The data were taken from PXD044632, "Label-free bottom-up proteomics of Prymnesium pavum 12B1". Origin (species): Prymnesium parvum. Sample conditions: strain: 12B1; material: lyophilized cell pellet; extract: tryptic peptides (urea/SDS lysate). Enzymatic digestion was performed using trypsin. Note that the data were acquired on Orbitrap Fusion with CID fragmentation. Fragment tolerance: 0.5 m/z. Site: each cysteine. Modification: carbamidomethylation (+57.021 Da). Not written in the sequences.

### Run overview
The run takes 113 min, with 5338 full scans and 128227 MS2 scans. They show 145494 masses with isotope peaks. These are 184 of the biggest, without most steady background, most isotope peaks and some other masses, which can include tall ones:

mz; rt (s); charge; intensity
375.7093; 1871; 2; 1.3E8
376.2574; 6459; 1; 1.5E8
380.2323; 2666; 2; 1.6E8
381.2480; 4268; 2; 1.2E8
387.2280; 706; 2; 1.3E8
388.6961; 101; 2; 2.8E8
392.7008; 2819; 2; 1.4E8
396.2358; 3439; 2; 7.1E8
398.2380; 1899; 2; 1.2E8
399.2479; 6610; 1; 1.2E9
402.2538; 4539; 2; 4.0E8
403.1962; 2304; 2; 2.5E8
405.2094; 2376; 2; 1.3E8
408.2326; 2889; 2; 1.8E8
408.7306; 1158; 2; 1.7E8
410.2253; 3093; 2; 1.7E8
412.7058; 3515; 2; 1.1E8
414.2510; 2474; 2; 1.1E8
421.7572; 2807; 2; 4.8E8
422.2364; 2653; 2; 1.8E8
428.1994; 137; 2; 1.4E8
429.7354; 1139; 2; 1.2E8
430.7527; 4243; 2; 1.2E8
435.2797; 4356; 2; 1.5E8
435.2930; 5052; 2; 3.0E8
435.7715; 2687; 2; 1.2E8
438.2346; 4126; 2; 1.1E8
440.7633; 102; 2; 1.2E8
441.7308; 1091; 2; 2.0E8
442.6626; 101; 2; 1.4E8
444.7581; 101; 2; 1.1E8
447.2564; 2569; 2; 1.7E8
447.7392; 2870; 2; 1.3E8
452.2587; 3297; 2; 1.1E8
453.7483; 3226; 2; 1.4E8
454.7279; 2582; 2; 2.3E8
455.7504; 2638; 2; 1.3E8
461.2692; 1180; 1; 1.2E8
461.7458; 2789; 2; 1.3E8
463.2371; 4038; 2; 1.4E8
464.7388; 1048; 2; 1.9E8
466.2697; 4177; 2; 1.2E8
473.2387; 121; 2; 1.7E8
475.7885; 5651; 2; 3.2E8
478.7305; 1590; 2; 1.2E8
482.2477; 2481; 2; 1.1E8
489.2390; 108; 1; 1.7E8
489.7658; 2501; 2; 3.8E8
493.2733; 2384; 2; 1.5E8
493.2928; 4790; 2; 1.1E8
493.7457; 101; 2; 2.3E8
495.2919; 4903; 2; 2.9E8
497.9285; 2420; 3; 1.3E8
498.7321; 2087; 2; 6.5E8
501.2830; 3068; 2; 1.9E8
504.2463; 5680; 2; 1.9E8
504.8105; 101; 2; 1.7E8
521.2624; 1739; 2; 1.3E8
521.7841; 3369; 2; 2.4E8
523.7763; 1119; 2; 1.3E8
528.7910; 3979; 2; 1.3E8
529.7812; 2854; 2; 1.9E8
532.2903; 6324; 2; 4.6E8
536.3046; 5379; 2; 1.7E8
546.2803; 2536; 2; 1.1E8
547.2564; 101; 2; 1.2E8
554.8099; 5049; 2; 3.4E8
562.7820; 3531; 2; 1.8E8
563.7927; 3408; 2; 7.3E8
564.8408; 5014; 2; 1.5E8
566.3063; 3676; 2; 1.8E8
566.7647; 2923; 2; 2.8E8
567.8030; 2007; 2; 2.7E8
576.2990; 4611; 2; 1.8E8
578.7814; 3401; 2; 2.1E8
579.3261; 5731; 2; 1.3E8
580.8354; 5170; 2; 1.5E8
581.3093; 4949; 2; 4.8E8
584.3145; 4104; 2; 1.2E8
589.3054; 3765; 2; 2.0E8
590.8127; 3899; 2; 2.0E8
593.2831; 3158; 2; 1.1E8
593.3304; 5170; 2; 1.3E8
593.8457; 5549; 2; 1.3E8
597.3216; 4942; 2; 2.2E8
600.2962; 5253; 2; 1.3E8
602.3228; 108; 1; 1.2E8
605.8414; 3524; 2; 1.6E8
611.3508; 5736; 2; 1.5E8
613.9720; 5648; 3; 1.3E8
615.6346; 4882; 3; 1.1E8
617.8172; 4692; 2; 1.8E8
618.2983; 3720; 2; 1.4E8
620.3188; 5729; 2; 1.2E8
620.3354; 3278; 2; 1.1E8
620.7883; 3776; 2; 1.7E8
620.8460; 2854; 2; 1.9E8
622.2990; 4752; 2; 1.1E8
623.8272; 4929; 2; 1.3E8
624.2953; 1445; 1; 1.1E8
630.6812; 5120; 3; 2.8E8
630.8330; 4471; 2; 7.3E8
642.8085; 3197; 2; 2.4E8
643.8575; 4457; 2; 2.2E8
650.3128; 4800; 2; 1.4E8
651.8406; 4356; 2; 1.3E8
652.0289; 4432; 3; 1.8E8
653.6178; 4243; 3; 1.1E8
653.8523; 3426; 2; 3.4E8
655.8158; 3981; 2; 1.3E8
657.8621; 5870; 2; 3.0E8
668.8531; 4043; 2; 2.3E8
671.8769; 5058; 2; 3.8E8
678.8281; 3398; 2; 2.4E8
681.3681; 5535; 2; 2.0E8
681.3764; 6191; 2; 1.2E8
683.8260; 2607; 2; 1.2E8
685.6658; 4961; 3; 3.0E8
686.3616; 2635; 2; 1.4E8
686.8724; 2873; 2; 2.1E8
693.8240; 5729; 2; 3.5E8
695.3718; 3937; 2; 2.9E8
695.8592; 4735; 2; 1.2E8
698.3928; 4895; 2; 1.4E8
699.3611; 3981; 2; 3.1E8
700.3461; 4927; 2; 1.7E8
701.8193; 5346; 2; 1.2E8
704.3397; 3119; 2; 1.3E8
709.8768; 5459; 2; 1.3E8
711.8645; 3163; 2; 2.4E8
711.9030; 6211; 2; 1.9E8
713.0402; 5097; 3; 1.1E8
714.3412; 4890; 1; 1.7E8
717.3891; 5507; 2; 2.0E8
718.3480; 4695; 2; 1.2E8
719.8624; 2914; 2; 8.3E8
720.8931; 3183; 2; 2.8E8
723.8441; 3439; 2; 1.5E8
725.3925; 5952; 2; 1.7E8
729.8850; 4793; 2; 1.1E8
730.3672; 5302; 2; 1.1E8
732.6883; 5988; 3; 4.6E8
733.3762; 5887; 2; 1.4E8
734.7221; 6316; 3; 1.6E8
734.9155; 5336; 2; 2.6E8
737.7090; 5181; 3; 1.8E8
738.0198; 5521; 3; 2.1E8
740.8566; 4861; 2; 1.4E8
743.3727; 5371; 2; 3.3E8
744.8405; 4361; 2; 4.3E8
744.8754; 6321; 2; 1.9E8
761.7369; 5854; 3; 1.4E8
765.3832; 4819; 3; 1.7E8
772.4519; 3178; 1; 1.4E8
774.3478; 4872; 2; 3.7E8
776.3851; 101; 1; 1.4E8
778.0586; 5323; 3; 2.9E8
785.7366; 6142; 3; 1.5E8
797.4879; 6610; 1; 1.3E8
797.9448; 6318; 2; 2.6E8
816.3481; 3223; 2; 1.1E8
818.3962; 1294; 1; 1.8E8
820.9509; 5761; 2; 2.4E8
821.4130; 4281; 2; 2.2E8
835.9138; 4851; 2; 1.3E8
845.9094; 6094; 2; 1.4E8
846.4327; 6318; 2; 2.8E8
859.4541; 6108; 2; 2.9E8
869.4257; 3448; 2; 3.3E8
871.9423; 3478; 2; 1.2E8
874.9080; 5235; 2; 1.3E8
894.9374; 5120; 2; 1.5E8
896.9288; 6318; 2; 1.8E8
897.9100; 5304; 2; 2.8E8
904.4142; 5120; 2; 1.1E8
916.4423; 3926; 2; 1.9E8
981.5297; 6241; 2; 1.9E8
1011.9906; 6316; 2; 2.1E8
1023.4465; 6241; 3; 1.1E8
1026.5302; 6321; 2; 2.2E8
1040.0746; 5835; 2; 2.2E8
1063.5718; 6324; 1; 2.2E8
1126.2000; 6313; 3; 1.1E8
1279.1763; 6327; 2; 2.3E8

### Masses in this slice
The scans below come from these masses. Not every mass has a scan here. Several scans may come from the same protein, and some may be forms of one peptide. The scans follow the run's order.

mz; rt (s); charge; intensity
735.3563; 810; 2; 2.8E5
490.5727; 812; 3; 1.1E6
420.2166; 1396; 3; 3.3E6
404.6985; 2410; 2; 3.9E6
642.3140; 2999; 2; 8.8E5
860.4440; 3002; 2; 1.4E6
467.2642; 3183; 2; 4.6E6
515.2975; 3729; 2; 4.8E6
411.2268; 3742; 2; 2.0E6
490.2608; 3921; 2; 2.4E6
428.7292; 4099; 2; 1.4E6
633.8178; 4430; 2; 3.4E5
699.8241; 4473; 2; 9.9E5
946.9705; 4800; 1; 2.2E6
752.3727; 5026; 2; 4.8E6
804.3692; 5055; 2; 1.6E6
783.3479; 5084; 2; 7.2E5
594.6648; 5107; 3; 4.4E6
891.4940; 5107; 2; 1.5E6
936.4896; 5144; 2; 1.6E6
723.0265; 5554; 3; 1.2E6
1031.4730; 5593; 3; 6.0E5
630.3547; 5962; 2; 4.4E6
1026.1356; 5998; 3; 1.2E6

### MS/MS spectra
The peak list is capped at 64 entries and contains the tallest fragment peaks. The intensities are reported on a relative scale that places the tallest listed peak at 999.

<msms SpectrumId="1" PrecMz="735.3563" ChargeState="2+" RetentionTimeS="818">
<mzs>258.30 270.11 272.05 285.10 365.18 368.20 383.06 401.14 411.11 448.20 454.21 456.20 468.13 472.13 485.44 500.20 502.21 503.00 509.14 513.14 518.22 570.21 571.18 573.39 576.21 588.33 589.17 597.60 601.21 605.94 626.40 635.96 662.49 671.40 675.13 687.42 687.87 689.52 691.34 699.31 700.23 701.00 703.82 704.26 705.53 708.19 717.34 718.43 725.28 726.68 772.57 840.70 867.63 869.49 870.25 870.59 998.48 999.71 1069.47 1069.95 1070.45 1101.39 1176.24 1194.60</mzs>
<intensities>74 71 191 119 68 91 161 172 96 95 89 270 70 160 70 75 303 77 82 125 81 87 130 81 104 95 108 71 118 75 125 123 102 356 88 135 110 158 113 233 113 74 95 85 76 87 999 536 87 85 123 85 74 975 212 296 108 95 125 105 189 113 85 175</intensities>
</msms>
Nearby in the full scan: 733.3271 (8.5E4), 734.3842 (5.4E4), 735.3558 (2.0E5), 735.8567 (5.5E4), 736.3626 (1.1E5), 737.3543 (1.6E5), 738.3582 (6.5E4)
Fragment annotation:
272.05,b_3
383.06,b_4-18
401.14,b_4
454.21,b_5-18
472.13,b_5
500.20,y_9(2+)
502.21,y_4
601.21,b_6
869.49,y_8
998.48,y_9
1069.47,y_10
1194.60,b_12
Candidates:
- AEAEAEPAAKPEEK 0.99
From: RRM domain-containing protein (AB1Y20_020853, A0AB34JYM3)

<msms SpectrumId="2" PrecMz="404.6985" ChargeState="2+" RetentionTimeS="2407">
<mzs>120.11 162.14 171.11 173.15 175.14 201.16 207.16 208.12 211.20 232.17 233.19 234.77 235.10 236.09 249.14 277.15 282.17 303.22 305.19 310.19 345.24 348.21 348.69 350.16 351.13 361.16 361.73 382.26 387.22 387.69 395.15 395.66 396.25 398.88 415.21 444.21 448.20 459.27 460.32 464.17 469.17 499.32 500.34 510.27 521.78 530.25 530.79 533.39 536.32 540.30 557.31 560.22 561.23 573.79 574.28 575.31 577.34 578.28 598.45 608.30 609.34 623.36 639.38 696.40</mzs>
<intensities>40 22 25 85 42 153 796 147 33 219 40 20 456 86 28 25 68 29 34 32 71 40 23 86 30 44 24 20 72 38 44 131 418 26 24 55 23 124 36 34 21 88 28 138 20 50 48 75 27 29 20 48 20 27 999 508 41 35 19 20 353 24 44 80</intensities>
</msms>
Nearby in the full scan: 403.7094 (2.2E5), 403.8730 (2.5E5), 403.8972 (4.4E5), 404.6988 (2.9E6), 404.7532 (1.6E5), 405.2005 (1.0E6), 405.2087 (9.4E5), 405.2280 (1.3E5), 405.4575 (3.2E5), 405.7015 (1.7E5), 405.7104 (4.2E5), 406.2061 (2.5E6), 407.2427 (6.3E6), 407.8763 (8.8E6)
Fragment annotation:
120.11,imm F
175.14,y_1
207.16,a_2
232.17,y_2
235.10,b_2
345.24,y_3
350.16,b_3
351.13,b_3+i
395.66,precursor-18(2+)
459.27,y_4
460.32,y_4+i
464.17,b_4
557.31,y_5-17
560.22,b_5-17
561.23,b_5-17+i
574.28,y_5
575.31,y_5+i
577.34,b_5
Candidates:
- SFDNLGR 0.90
From: Uncharacterized protein (AB1Y20_014324, A0AB34IFX8)

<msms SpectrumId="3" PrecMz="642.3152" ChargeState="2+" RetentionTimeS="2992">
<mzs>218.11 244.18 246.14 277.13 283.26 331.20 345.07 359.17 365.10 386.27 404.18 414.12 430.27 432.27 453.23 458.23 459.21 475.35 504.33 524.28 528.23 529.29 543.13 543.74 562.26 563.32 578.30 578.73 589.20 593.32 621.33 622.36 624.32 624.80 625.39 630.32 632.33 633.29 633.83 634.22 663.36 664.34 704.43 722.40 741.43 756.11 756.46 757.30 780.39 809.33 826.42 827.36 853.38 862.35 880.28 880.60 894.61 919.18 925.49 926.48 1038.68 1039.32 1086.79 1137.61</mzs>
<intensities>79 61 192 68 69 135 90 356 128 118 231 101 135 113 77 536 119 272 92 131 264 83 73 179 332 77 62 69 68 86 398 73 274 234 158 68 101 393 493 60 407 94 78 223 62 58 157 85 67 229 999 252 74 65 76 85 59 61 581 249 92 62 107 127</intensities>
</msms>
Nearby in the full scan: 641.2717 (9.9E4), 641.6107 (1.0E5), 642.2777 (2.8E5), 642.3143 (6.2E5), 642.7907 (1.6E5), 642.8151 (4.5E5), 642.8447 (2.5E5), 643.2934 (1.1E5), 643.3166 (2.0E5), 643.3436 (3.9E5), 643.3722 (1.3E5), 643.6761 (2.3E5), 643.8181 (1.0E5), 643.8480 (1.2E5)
Fragment annotation:
218.11,a_3
246.14,b_3
331.20,a_4
359.17,b_4
386.27,y_3-18
404.18,y_3
430.27,a_5
458.23,b_5
459.21,b_5+i
475.35,y_4
562.26,y_5
563.32,y_5+i
593.32,a_6
621.33,b_6
622.36,b_6+i
633.29,precursor-18(2+)
663.36,y_6
664.34,y_6+i
704.43,b_7-18
722.40,b_7
809.33,b_8
826.42,y_7
827.36,y_7+i
862.35,b_9-18
925.49,y_8
926.48,y_8+i
1038.68,y_9
1137.61,b_11
Candidates:
- GGMIVYTSAEQK 0.99
From: glucan 1,3-beta-glucosidase (AB1Y20_005445, A0AB34J4B8)

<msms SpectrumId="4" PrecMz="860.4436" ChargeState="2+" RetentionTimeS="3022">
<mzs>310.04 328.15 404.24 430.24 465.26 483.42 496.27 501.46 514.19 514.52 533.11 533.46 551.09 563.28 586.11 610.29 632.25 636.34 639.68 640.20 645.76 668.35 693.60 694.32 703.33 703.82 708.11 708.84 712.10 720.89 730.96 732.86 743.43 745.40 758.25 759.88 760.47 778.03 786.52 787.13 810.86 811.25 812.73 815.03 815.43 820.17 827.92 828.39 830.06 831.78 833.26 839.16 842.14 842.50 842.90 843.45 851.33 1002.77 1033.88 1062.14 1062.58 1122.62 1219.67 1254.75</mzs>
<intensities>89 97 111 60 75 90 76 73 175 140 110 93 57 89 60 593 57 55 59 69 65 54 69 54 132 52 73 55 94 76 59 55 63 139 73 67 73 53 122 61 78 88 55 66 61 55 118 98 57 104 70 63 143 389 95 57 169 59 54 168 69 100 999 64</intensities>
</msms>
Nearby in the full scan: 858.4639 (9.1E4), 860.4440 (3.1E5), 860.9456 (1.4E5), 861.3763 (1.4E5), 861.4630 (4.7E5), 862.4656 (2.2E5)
Fragment annotation:
430.24,b_5
483.42,b_6-18
501.46,b_6
610.29,y_13(2+)
743.43,y_8-17
760.47,y_8
851.33,precursor-18(2+)
1122.62,y_12
1219.67,y_13
Candidates:
- AGSITAPPPPASPSEAAAK 0.90
From: tRNA-binding domain-containing protein (AB1Y20_011333, A0AB34IMX3)

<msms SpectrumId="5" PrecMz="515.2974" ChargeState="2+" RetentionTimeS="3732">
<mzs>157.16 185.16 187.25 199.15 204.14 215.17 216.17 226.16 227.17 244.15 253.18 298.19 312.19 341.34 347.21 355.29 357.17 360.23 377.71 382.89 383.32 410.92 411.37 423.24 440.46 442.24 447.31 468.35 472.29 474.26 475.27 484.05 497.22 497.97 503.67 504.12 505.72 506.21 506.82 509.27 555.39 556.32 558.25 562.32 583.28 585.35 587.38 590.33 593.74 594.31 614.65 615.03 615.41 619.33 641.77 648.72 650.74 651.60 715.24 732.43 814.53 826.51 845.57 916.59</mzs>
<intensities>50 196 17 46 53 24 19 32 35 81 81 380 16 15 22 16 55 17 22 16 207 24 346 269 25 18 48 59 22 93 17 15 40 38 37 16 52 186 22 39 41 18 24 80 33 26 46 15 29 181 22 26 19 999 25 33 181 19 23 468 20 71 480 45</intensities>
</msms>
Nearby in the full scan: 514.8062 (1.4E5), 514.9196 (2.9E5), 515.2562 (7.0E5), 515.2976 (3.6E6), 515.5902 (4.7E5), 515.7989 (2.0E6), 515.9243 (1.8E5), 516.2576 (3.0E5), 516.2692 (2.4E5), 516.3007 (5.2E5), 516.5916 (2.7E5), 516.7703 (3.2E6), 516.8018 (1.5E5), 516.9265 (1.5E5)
Fragment annotation:
157.16,a_2
185.16,b_2
204.14,y_2
298.19,b_3
360.23,y_4
383.32,a_4
411.37,b_4
423.24,y_9(2+)
447.31,y_5
468.35,b_5
506.21,precursor-18(2+)
555.39,a_6
562.32,y_6
583.28,b_6
619.33,y_7
732.43,y_8
826.51,b_9
845.57,y_9
916.59,y_10
Candidates:
- IALIGDSGVGK 0.99
From: Uncharacterized protein (AB1Y20_014324, A0AB34IFX8)

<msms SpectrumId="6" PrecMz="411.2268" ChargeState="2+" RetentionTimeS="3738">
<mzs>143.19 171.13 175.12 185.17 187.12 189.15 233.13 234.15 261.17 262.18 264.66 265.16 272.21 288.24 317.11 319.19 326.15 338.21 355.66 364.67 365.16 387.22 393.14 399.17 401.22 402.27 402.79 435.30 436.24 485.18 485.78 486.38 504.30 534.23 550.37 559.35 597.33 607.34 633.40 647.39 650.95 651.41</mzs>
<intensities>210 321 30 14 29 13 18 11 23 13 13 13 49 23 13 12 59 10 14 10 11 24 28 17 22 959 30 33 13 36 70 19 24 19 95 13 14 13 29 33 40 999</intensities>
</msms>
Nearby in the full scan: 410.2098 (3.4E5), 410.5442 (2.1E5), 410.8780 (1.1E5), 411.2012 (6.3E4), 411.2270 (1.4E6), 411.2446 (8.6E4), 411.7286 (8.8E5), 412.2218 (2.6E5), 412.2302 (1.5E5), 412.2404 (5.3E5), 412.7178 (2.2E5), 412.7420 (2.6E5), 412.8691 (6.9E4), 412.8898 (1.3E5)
Fragment annotation:
143.19,a_2
171.13,b_2
175.12,y_1
272.21,b_3
288.24,y_2
326.15,y_5(2+)
387.22,b_4
402.27,precursor-18(2+)
435.30,y_3
436.24,y_3+i
550.37,y_4
633.40,y_5-18
647.39,b_6
651.41,y_5
Candidates:
- AVTDFIR 0.98
From: glucan 1,3-beta-glucosidase (AB1Y20_005445, A0AB34J4B8)

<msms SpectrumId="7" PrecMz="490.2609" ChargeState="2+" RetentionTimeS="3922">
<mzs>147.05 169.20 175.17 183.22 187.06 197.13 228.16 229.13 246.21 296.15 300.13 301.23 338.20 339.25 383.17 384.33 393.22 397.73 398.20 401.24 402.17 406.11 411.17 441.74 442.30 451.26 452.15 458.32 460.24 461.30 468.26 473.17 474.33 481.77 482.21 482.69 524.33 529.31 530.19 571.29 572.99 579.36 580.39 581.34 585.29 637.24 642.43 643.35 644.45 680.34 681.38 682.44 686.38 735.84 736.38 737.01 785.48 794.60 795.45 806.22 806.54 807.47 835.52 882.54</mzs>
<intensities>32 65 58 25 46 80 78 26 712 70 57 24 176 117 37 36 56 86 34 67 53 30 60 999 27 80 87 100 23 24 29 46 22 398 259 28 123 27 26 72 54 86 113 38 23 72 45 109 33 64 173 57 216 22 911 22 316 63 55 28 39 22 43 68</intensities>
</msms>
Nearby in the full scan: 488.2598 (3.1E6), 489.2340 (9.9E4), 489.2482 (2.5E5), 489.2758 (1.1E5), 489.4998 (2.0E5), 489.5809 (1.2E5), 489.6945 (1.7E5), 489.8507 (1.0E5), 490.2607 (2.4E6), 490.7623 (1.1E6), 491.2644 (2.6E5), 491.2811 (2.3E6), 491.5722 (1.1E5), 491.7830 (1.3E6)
Fragment annotation:
169.20,b_2-18
175.17,y_1
187.06,b_2
300.13,b_3
338.20,y_2
383.17,b_4-18
397.73,y_6(2+)
401.24,b_4
451.26,y_3
482.21,precursor-17(2+)
529.31,b_5
579.36,y_4
642.43,b_6
680.34,y_5
Candidates:
- ADLTQLYR 0.90
From: glucan 1,3-beta-glucosidase (AB1Y20_005445, A0AB34J4B8)

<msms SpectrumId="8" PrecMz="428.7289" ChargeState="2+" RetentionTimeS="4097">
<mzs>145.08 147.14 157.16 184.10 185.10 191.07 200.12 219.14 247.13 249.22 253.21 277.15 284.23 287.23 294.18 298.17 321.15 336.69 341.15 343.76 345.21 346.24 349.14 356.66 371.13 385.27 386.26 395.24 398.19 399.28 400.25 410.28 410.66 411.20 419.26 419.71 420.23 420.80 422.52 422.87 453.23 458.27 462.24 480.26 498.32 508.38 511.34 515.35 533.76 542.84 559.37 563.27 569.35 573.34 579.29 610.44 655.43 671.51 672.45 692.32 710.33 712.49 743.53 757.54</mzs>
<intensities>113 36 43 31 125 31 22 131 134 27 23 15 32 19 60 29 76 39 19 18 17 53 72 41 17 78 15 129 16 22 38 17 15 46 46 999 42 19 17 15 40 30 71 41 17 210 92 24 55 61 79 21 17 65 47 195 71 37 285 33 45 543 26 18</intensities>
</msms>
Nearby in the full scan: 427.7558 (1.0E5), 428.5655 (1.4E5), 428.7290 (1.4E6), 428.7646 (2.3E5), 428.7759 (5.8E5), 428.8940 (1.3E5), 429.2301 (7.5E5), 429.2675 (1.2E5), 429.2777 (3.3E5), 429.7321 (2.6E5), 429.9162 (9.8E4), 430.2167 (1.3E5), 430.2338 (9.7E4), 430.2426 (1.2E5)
Fragment annotation:
145.08,b_2
147.14,y_1
184.10,b_3-18
185.10,b_3-17
294.18,y_2
321.15,a_4
349.14,b_4
395.24,y_3
400.25,y_7(2+)
419.71,precursor-18(2+)
462.24,b_5
508.38,y_4
563.27,b_6
655.43,y_5
692.32,b_7-18
710.33,b_7
712.49,y_6
Candidates:
- GSGFITFK 0.99
From: RRM domain-containing protein (AB1Y20_020853, A0AB34JYM3)

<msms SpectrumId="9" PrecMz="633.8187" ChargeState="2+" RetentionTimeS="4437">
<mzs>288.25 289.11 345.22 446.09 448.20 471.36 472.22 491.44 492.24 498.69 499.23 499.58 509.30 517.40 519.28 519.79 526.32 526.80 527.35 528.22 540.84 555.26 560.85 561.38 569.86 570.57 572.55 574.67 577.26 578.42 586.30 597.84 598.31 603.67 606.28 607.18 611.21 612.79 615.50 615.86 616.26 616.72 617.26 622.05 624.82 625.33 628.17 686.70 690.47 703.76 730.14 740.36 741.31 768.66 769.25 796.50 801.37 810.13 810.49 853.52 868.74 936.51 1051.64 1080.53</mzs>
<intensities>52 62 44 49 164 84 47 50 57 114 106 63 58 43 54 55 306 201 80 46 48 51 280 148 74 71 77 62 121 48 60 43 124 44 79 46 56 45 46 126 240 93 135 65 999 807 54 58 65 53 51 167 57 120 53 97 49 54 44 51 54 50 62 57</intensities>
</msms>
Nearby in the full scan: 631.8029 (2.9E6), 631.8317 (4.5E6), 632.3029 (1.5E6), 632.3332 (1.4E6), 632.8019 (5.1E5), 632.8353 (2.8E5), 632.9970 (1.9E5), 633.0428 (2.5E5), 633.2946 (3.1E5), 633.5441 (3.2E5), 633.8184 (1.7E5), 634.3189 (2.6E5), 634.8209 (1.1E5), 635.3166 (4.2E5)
Fragment annotation:
448.20,y_4
499.23,a_6
509.30,b_6-18
526.32,y_9(2+)
577.26,y_5
578.42,y_5+i
598.31,y_11(2+)
624.82,precursor-18(2+)
690.47,b_7
740.36,y_6
741.31,y_6+i
801.37,b_8-18
853.52,y_7
936.51,y_8-18
1051.64,y_9
Candidates:
- AGSPTLYEGPFK 0.99
From: Thioredoxin domain-containing protein (AB1Y20_022557, A0AB34JHC1)

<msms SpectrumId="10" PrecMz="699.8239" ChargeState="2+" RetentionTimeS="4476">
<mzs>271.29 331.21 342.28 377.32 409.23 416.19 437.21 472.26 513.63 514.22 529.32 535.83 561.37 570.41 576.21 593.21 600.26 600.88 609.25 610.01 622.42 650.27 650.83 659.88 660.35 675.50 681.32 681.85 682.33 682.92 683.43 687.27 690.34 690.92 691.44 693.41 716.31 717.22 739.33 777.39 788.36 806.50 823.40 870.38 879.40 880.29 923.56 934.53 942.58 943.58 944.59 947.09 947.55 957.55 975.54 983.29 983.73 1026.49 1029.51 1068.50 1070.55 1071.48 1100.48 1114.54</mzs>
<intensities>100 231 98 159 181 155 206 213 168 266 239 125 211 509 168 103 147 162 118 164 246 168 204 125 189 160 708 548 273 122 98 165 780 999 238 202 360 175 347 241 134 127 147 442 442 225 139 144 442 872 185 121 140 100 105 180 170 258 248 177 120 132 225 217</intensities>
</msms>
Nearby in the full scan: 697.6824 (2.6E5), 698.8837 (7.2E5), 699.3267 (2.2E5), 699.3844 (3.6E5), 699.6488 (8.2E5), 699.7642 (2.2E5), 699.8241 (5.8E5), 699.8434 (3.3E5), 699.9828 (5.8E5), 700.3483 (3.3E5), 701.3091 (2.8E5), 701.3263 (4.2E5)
Fragment annotation:
416.19,b_5
529.32,b_6
576.21,y_5
660.35,b_7
690.92,precursor-18(2+)
739.33,y_6
823.40,b_8
870.38,y_7
983.29,y_8
1114.54,y_9
Candidates:
- AGGVMIMYDATNR 0.90
From: Uncharacterized protein (AB1Y20_014324, A0AB34IFX8)

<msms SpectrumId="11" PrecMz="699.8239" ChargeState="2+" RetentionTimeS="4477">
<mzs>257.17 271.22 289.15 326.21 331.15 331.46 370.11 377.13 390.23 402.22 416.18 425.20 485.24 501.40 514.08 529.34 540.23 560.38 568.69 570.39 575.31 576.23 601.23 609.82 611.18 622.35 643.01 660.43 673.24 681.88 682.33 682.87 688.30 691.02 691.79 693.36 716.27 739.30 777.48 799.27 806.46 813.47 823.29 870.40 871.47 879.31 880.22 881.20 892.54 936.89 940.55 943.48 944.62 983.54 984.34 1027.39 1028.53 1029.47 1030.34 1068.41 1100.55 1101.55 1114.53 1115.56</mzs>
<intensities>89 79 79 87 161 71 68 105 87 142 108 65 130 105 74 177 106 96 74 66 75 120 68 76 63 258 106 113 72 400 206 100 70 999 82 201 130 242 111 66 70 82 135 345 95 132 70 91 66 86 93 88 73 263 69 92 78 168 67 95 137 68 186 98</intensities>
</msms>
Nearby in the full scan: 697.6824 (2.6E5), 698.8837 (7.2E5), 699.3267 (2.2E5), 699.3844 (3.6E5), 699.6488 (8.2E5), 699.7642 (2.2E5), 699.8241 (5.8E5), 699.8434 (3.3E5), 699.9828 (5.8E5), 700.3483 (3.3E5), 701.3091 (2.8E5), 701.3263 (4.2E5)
Same precursor as scan 10 and at about the same time. Shared peaks include scan 10's b_6, b_7, b_8, y_5, y_6, y_7, y_8 and y_9.
Fragment annotation:
257.17,a_4
271.22,y_2-18
289.15,y_2
370.11,y_6(2+)
390.23,y_3
416.18,b_5
529.34,b_6
576.23,y_5
660.43,b_7
691.02,precursor-18(2+)
739.30,y_6
823.29,b_8
870.40,y_7
871.47,y_7+i
983.54,y_8
1114.53,y_9
1115.56,y_9+i
Candidates:
- AGGVMIMYDATNR 0.99
From: Uncharacterized protein (AB1Y20_014324, A0AB34IFX8)

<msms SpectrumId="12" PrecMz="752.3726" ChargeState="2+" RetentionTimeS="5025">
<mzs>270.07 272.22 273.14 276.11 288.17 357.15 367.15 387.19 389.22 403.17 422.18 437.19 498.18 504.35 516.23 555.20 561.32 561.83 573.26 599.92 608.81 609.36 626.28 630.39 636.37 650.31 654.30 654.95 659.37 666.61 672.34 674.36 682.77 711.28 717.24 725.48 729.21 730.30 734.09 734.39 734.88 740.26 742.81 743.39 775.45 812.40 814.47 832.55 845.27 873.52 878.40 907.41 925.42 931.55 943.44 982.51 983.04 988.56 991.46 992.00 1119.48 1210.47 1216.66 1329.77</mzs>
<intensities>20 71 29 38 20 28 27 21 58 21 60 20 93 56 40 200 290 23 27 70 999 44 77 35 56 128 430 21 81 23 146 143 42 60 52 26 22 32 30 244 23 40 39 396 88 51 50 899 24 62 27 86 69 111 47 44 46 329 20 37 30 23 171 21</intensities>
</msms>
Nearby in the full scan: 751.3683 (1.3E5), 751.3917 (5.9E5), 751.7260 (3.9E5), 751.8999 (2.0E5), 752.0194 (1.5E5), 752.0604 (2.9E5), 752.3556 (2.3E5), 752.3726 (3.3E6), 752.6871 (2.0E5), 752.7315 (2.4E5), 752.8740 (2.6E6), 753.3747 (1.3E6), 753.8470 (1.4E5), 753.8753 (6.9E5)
Fragment annotation:
270.07,b_3-18
276.11,y_2
288.17,b_3
357.15,a_4
367.15,b_4-18
389.22,y_3
498.18,b_5-18
504.35,y_4
516.23,b_5
555.20,b_6-18
561.32,y_5
573.26,b_6
608.81,y_12(2+)
650.31,y_13-18(2+)
654.30,b_7-18
659.37,y_13(2+)
672.34,b_7
674.36,y_6
711.28,b_8-18
729.21,b_8
743.39,precursor-18(2+)
775.45,y_7
812.40,b_9-18
814.47,y_8-18
832.55,y_8
925.42,b_10-18
931.55,y_9
943.44,b_10
982.51,b_11-18
988.56,y_10
1216.66,y_12
1329.77,b_14
Candidates:
- EGTPMGVGTIGDLTR 0.99
From: glucan 1,3-beta-glucosidase (AB1Y20_005445, A0AB34J4B8)

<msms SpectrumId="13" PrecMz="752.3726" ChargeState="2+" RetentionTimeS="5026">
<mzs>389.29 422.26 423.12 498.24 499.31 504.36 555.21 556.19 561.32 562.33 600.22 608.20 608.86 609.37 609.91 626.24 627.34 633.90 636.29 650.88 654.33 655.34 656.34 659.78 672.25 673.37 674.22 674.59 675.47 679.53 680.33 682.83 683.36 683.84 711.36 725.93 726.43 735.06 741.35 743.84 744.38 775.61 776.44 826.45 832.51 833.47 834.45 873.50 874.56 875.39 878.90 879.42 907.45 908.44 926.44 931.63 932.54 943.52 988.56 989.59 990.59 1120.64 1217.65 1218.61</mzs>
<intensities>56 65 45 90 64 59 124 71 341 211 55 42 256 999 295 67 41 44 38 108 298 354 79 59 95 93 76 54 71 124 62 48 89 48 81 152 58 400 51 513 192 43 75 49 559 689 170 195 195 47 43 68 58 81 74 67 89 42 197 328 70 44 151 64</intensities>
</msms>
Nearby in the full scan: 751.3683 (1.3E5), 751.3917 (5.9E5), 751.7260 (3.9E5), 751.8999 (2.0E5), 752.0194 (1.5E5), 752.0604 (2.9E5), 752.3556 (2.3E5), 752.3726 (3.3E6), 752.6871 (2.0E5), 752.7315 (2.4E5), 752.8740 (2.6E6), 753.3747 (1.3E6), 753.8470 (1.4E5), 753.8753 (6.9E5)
Same precursor as scan 12 and at about the same time. The peaks in common include scan 12's y_3, y_4, y_5, y_7, y_8, y_9, y_10 and y_12(2+).
Fragment annotation:
389.29,y_3
498.24,b_5-18
504.36,y_4
555.21,b_6-18
561.32,y_5
608.86,y_12(2+)
654.33,b_7-18
672.25,b_7
711.36,b_8-18
775.61,y_7
832.51,y_8
931.63,y_9
943.52,b_10
988.56,y_10
Candidates:
- EGTPMGVGTIGDLTR 0.99
From: glucan 1,3-beta-glucosidase (AB1Y20_005445, A0AB34J4B8)

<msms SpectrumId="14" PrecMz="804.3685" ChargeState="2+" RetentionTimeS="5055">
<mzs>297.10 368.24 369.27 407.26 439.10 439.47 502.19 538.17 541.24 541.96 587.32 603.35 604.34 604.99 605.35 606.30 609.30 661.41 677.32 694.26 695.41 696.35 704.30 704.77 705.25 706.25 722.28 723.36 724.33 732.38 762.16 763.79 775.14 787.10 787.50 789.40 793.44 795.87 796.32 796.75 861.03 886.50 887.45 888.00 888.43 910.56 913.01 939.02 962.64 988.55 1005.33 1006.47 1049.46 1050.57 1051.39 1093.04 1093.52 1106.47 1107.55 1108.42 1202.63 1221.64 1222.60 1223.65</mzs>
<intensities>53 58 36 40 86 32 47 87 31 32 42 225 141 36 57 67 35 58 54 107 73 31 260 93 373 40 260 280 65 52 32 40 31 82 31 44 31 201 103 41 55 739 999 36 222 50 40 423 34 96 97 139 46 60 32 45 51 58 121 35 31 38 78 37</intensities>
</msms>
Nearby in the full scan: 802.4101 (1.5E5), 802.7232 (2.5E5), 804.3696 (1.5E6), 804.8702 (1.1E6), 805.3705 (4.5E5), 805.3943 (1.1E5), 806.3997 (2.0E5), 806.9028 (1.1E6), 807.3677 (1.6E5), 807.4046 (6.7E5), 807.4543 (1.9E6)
Fragment annotation:
407.26,y_3
502.19,b_4
541.24,b_5-18
603.35,y_5
694.26,a_6
704.77,y_12(2+)
722.28,b_6
732.38,y_6
789.40,y_7
796.32,precursor-17(2+)
886.50,y_8
1005.33,b_9
1049.46,y_9
1106.47,y_10
1221.64,y_11
Candidates:
- VTWDGYPGEPVEMK 0.99
From: tRNA-binding domain-containing protein (AB1Y20_011333, A0AB34IMX3)

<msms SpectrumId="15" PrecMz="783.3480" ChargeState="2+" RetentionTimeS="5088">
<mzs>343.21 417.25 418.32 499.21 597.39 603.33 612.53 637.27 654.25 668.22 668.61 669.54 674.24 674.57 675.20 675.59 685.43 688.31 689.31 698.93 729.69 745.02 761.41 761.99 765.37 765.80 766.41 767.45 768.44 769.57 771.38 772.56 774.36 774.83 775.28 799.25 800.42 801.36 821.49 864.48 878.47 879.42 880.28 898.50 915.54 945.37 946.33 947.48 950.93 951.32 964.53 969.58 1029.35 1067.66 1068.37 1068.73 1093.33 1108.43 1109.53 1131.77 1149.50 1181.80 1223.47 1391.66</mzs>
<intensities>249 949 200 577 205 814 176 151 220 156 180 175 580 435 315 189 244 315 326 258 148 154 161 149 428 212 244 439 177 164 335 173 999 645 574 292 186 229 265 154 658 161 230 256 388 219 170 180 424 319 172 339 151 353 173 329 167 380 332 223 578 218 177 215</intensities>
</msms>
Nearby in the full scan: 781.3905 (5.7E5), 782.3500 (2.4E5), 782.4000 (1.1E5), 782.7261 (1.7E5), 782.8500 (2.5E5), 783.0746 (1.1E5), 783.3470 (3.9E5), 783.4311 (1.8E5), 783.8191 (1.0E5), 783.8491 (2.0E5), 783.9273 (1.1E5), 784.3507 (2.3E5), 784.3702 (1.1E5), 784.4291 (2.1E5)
Fragment annotation:
343.21,b_4
417.25,y_4
418.32,y_4+i
603.33,y_5
612.53,y_11(2+)
674.24,y_6
688.31,b_7
774.36,precursor-18(2+)
821.49,y_7
878.47,y_8
879.42,y_8+i
945.37,b_10-18
946.33,b_10-18+i
1108.43,y_10
1109.53,y_10+i
1149.50,b_11
1223.47,y_11
1391.66,b_14
Candidates:
- GLGDDTEGFAWGGQR 0.99
From: Uncharacterized protein (AB1Y20_016012, A0AB34K2K1)

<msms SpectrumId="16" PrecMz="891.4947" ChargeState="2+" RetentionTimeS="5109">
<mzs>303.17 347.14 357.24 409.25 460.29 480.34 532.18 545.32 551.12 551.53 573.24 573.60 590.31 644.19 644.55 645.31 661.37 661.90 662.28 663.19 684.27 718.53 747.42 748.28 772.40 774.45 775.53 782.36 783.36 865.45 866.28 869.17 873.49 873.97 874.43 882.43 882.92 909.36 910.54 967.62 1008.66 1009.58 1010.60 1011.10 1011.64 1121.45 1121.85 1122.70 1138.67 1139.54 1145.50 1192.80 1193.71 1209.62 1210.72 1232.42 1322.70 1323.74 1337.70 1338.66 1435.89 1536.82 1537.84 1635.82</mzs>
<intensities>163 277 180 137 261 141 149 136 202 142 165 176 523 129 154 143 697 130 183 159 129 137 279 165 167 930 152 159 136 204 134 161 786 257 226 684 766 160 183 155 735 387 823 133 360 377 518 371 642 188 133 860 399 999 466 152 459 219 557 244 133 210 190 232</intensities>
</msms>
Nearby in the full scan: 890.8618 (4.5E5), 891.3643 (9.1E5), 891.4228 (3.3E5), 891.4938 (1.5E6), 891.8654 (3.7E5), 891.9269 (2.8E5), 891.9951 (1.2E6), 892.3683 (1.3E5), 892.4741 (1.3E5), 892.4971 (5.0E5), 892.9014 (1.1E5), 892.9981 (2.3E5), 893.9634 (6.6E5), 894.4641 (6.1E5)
Fragment annotation:
347.14,b_3
357.24,y_3-18
460.29,b_4
545.32,a_5
573.60,b_5
590.31,y_5
644.55,b_6
661.37,y_6
661.90,y_12(2+)
718.53,y_13(2+)
772.40,b_7
774.45,y_7
775.53,y_7+i
873.49,y_8
882.92,precursor-18(2+)
909.36,b_8
1008.66,b_9
1009.58,b_9+i
1010.60,y_9
1121.85,b_10
1122.70,b_10+i
1138.67,y_10
1139.54,y_10+i
1192.80,b_11
1193.71,b_11+i
1209.62,y_11
1210.72,y_11+i
1322.70,y_12
1323.74,y_12+i
1435.89,y_13
1536.82,b_14
1537.84,b_14+i
1635.82,b_15
Candidates:
- AFQLLAQHVLASQEVK 0.99
From: Uncharacterized protein (AB1Y20_014324, A0AB34IFX8)

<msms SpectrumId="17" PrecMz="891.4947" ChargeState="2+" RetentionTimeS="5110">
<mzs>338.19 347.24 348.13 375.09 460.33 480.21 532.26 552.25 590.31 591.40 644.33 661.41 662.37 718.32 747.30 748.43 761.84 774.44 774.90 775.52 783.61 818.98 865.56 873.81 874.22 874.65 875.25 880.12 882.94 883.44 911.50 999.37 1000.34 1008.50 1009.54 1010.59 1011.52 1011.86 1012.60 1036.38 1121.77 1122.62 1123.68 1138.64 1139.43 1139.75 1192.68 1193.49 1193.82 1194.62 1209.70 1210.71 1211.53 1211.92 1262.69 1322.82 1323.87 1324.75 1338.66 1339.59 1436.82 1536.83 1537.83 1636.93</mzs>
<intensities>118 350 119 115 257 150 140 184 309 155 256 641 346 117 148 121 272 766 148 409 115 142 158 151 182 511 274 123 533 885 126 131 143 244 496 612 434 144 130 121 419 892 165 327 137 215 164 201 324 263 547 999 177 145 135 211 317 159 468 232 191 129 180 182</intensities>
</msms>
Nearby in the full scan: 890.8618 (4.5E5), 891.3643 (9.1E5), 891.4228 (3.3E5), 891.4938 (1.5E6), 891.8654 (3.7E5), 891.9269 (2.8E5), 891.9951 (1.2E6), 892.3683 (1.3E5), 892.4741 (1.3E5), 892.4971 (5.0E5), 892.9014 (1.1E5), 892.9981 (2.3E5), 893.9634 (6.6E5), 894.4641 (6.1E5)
The same precursor as scan 16 and at about the same time. Recurring here: that scan's b_14, y_5, y_6, y_7, y_9, y_10, y_11 and y_12.
Fragment annotation:
347.24,b_3
460.33,b_4
590.31,y_5
591.40,y_5+i
644.33,b_6 or y_6-17
661.41,y_6
662.37,y_6+i
774.44,y_7
882.94,precursor-18(2+)
1008.50,b_9
1010.59,y_9
1011.52,y_9+i
1121.77,b_10
1138.64,y_10
1192.68,b_11
1209.70,y_11
1262.69,b_12-17
1322.82,y_12
1536.83,b_14
Candidates:
- AFQLLAQHVLASQEVK 0.99
From: Uncharacterized protein (AB1Y20_014324, A0AB34IFX8)

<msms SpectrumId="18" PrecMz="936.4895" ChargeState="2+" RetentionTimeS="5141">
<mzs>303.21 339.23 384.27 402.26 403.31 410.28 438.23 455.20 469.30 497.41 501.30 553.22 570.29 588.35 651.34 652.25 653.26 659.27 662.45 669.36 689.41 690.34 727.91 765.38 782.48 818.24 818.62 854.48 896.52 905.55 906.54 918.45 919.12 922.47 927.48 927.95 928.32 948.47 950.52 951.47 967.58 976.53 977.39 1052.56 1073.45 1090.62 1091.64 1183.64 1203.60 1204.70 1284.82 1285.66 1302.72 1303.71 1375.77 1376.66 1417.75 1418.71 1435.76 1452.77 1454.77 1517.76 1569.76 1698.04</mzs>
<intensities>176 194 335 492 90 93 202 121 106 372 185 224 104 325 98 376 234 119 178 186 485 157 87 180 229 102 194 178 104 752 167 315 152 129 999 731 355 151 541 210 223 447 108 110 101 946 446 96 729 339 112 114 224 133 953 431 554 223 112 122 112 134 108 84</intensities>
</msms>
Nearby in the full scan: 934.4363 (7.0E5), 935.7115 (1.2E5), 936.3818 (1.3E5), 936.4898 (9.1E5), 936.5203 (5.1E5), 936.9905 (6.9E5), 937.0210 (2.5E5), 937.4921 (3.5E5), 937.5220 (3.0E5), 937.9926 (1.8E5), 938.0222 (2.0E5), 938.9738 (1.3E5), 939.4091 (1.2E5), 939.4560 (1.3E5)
Fragment annotation:
303.21,y_2
339.23,b_3-17
384.27,y_3-18
402.26,y_3
403.31,y_3+i
438.23,b_4-17
455.20,b_4
501.30,y_4
553.22,b_5-17
570.29,b_5
588.35,y_5
651.34,b_6-18
652.25,y_12(2+) or b_6-17
669.36,b_6
689.41,y_6
690.34,y_6+i
765.38,b_7-17
782.48,b_7
818.62,y_7
896.52,b_8
905.55,y_8
906.54,y_8+i
927.48,precursor-18(2+)
950.52,b_9-17
951.47,b_9-17+i
967.58,b_9
976.53,y_9
977.39,y_9+i
1073.45,y_10-17
1090.62,y_10
1091.64,y_10+i
1183.64,b_11
1203.60,y_11
1204.70,y_11+i
1285.66,y_12-17
1302.72,y_12
1303.71,y_12+i
1417.75,y_13
1418.71,y_13+i
1452.77,b_14-18
1569.76,b_15
1698.04,b_16
Candidates:
- QLNVDVLNASETSVVQR 0.99
From: Uncharacterized protein (AB1Y20_014324, A0AB34IFX8)

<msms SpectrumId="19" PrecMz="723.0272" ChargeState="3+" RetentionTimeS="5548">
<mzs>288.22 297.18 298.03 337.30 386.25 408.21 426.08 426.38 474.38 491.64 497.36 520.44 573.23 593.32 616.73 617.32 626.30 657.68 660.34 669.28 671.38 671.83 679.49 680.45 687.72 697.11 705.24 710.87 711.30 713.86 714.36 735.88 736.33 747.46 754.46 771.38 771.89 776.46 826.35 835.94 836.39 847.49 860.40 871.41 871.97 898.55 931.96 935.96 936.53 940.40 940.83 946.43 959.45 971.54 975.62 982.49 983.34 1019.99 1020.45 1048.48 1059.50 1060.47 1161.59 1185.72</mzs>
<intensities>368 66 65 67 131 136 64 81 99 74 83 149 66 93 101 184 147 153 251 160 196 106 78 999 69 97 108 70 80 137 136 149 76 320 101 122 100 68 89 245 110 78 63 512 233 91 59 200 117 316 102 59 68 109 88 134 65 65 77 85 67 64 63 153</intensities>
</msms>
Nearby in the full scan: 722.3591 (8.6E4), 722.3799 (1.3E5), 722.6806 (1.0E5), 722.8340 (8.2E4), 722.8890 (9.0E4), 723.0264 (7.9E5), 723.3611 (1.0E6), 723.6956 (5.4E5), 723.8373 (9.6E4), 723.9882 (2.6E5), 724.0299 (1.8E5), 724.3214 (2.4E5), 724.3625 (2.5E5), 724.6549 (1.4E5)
Fragment annotation:
288.22,y_2
297.18,b_4
386.25,y_3-17
408.21,b_5-18
426.08,b_5
474.38,y_4
497.36,b_6
593.32,y_10(2+)
626.30,b_7
660.34,y_5
671.38,y_11(2+)
680.45,y_18(3+)
711.30,b_14(2+)
735.88,y_12(2+)
747.46,y_6
754.46,b_15(2+)
771.38,y_13(2+)
826.35,b_9
835.94,y_14(2+)
847.49,b_16(2+)
860.40,y_7
871.41,y_15(2+)
935.96,y_16(2+)
940.40,b_18(2+)
971.54,y_17(2+)
975.62,y_8
982.49,b_10
983.34,b_10+i
1019.99,y_18(2+)
1048.48,y_19(2+)
1185.72,y_10
Candidates:
- AGPAEAEAERPIDISWADIR 0.99
From: tRNA-binding domain-containing protein (AB1Y20_011333, A0AB34IMX3)

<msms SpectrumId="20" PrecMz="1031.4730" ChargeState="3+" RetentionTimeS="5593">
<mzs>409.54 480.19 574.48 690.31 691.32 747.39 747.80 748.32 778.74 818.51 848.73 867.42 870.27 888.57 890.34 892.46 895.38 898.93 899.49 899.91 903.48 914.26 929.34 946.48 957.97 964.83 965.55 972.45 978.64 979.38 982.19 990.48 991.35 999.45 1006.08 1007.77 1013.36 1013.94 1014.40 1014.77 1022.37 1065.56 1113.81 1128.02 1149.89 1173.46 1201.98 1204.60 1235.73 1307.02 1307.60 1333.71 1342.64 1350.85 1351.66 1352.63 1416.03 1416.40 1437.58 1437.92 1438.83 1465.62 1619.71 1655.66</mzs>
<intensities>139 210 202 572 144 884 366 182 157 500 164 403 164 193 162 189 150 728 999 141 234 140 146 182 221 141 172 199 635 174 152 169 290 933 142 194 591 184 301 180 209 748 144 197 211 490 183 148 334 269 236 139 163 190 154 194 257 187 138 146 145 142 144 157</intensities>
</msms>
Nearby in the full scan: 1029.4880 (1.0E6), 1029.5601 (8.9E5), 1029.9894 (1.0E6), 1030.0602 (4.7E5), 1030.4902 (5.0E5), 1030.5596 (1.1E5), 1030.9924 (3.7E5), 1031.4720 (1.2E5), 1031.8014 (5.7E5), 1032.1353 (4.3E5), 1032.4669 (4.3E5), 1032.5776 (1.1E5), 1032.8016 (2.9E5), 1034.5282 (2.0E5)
Fragment annotation:
480.19,y_4
690.31,y_6
691.32,y_6+i
747.39,y_7
778.74,b_14(2+)
818.51,y_8
867.42,b_8
898.93,y_25(3+)
929.34,b_17(2+)
946.48,b_9-18
957.97,b_18(2+)
978.64,y_9
1065.56,y_10
1113.81,y_21(2+)
1173.46,b_22(2+)
1201.98,b_23(2+)
1235.73,y_12
1307.02,b_25(2+)
1333.71,b_26-18(2+) or y_13-17
1342.64,b_26(2+)
1350.85,y_13
1351.66,y_13+i
1416.03,b_27(2+)
1437.92,y_14
1438.83,y_14+i
1655.66,b_15
Candidates:
- ALVDIHAM[Oxidation]PCNSACVSDGLSCAGPIAFSR 0.90
From: glucan 1,3-beta-glucosidase (AB1Y20_005445, A0AB34J4B8)

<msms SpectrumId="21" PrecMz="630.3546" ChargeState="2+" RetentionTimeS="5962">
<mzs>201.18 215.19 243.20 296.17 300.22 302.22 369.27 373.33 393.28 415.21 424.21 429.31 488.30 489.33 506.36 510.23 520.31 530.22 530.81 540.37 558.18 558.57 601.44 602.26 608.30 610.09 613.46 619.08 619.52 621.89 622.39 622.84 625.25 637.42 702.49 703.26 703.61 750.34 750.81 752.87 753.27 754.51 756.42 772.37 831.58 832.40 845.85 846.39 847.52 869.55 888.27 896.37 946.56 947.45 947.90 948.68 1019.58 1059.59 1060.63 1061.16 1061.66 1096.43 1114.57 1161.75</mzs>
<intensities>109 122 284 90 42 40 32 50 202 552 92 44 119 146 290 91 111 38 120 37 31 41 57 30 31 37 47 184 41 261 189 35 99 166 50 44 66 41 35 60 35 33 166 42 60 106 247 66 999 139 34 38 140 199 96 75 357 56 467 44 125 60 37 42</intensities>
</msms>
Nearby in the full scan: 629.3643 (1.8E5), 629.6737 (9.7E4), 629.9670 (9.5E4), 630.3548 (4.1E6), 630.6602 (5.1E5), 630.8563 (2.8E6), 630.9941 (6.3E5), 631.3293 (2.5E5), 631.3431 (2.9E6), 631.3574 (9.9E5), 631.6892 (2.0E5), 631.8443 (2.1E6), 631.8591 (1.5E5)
Fragment annotation:
201.18,b_2
243.20,y_2-17
296.17,b_3-18
373.33,y_3
429.31,b_4
488.30,y_4
540.37,b_5-18
558.18,b_5
601.44,y_5
602.26,y_5+i
702.49,y_6
772.37,b_7
831.58,y_7
869.55,b_8-18
946.56,y_8
1059.59,y_9
Candidates:
- VTIDETLDLIK 0.99
From: Uncharacterized protein (AB1Y20_014324, A0AB34IFX8)

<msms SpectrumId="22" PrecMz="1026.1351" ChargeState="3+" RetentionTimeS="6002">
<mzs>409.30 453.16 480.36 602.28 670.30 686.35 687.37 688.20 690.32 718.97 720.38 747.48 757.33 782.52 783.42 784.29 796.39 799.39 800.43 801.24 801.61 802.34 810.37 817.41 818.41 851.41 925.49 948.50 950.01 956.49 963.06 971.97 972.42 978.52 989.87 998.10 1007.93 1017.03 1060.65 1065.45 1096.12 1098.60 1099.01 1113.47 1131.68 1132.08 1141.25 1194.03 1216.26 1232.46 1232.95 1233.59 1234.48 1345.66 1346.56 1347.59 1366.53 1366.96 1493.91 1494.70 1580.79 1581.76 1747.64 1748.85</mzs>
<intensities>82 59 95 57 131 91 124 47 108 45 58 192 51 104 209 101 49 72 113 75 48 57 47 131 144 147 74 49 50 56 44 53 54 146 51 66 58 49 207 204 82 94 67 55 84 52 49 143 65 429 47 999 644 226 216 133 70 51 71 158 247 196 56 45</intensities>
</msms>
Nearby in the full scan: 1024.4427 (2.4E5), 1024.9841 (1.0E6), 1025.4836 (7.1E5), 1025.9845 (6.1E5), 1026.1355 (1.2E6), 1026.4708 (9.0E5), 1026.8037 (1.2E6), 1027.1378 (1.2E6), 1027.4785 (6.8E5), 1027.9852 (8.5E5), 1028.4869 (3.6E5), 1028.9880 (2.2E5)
Relative to scan 20, this peptide measures about 16.01 Da lighter. Recurring here: scan 20's y_4, y_6, y_7, y_8, y_9, y_10 and y_21(2+). Moved by the same mass, divided by the ion's charge: that scan's b_8 to 851.41, b_18(2+) to 950.01, b_23(2+) to 1194.03.
Fragment annotation:
409.30,y_3
480.36,y_4
690.32,y_6
720.38,b_7
747.48,y_7
800.43,y_8-18
801.24,y_8-18+i
818.41,y_8
851.41,b_8
948.50,b_9
950.01,b_18(2+)
978.52,y_9
1065.45,y_10
1113.47,y_21(2+)
1194.03,b_23(2+)
1233.59,b_24-18(2+)
Candidates:
- ALVDIHAMPCNSACVSDGLSCAGPIAFSR 0.90
From: glucan 1,3-beta-glucosidase (AB1Y20_005445, A0AB34J4B8)

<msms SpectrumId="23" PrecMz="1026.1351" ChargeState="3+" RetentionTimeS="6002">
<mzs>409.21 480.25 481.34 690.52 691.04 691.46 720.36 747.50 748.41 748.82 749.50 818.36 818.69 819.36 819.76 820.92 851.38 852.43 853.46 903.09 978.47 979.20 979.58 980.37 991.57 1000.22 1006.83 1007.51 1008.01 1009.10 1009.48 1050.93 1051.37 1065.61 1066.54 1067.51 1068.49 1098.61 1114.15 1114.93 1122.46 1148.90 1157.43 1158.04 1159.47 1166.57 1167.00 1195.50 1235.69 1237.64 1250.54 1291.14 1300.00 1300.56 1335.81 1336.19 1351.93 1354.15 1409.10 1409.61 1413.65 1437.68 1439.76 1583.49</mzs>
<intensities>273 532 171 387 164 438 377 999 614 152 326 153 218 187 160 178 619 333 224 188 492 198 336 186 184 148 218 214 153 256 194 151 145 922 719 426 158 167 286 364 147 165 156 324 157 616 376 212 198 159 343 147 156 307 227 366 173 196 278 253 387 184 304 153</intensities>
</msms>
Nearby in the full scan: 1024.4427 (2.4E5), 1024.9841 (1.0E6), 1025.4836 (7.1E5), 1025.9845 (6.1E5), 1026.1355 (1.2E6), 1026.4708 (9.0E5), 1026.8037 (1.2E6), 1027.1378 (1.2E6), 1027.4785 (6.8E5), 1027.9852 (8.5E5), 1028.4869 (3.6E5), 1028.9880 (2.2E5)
Same precursor as scan 22 and at about the same time. The peaks in common include scan 22's b_8, y_3, y_4, y_6, y_7, y_8, y_9 and y_10.
Fragment annotation:
409.21,y_3
480.25,y_4
481.34,y_4+i
690.52,y_6
691.04,b_13(2+)
720.36,b_7
747.50,y_7
748.41,y_7+i
818.69,y_8
851.38,b_8
852.43,b_8+i
978.47,y_9
1006.83,b_19(2+)
1065.61,y_10
1066.54,y_10+i
1235.69,y_12
1437.68,y_14
Candidates:
- ALVDIHAMPCNSACVSDGLSCAGPIAFSR 0.90
From: glucan 1,3-beta-glucosidase (AB1Y20_005445, A0AB34J4B8)

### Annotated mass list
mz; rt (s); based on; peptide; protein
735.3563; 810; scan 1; AEAEAEPAAKPEEK; RRM domain-containing protein (A0AB34JYM3)
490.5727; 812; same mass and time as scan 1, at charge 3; AEAEAEPAAKPEEK; RRM domain-containing protein (A0AB34JYM3)
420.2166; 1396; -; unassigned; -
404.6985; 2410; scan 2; SFDNLGR; Uncharacterized protein (A0AB34IFX8)
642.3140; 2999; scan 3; GGMIVYTSAEQK; glucan 1,3-beta-glucosidase (A0AB34J4B8)
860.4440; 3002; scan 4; AGSITAPPPPASPSEAAAK; tRNA-binding domain-containing protein (A0AB34IMX3)
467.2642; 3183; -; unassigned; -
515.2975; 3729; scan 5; IALIGDSGVGK; Uncharacterized protein (A0AB34IFX8)
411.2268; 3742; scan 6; AVTDFIR; glucan 1,3-beta-glucosidase (A0AB34J4B8)
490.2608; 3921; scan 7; ADLTQLYR; glucan 1,3-beta-glucosidase (A0AB34J4B8)
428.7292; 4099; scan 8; GSGFITFK; RRM domain-containing protein (A0AB34JYM3)
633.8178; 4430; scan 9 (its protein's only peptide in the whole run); AGSPTLYEGPFK; Thioredoxin domain-containing protein (A0AB34JHC1) (rests on one peptide)
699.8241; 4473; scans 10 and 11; AGGVMIMYDATNR; Uncharacterized protein (A0AB34IFX8)
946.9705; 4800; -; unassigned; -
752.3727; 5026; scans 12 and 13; EGTPMGVGTIGDLTR; glucan 1,3-beta-glucosidase (A0AB34J4B8)
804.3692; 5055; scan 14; VTWDGYPGEPVEMK; tRNA-binding domain-containing protein (A0AB34IMX3)
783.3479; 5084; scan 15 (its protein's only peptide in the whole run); GLGDDTEGFAWGGQR; Uncharacterized protein (A0AB34K2K1) (rests on one peptide)
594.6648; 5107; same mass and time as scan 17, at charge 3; AFQLLAQHVLASQEVK; Uncharacterized protein (A0AB34IFX8)
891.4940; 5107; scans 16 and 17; AFQLLAQHVLASQEVK; Uncharacterized protein (A0AB34IFX8)
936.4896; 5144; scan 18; QLNVDVLNASETSVVQR; Uncharacterized protein (A0AB34IFX8)
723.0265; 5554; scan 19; AGPAEAEAERPIDISWADIR; tRNA-binding domain-containing protein (A0AB34IMX3)
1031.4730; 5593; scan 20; ALVDIHAM[Oxidation]PCNSACVSDGLSCAGPIAFSR; glucan 1,3-beta-glucosidase (A0AB34J4B8)
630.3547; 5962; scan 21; VTIDETLDLIK; Uncharacterized protein (A0AB34IFX8)
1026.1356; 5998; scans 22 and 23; ALVDIHAMPCNSACVSDGLSCAGPIAFSR; glucan 1,3-beta-glucosidase (A0AB34J4B8)

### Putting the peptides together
- Scans 1 and 8: 2 peptides of RRM domain-containing protein (AB1Y20_020853, A0AB34JYM3). These scans cover residues 118-131 and 183-190 of its 433 residues.
- Scans 2, 5, 10, 11, 16, 17, 18 and 21: 6 peptides of Uncharacterized protein (AB1Y20_014324, A0AB34IFX8). These scans cover residues 102-123, 151-167, 192-204, 206-212 and 269-284 of its 307 residues.
- Scans 3, 6, 7, 12, 13, 20, 22 and 23: 5 peptides of glucan 1,3-beta-glucosidase (AB1Y20_005445, A0AB34J4B8). These scans cover residues 211-254, 349-355, 401-412 and 437-444 of its 525 residues.
- Scans 4, 14 and 19: 3 peptides of tRNA-binding domain-containing protein (AB1Y20_011333, A0AB34IMX3). These scans cover residues 160-178, 260-279 and 372-385 of its 433 residues.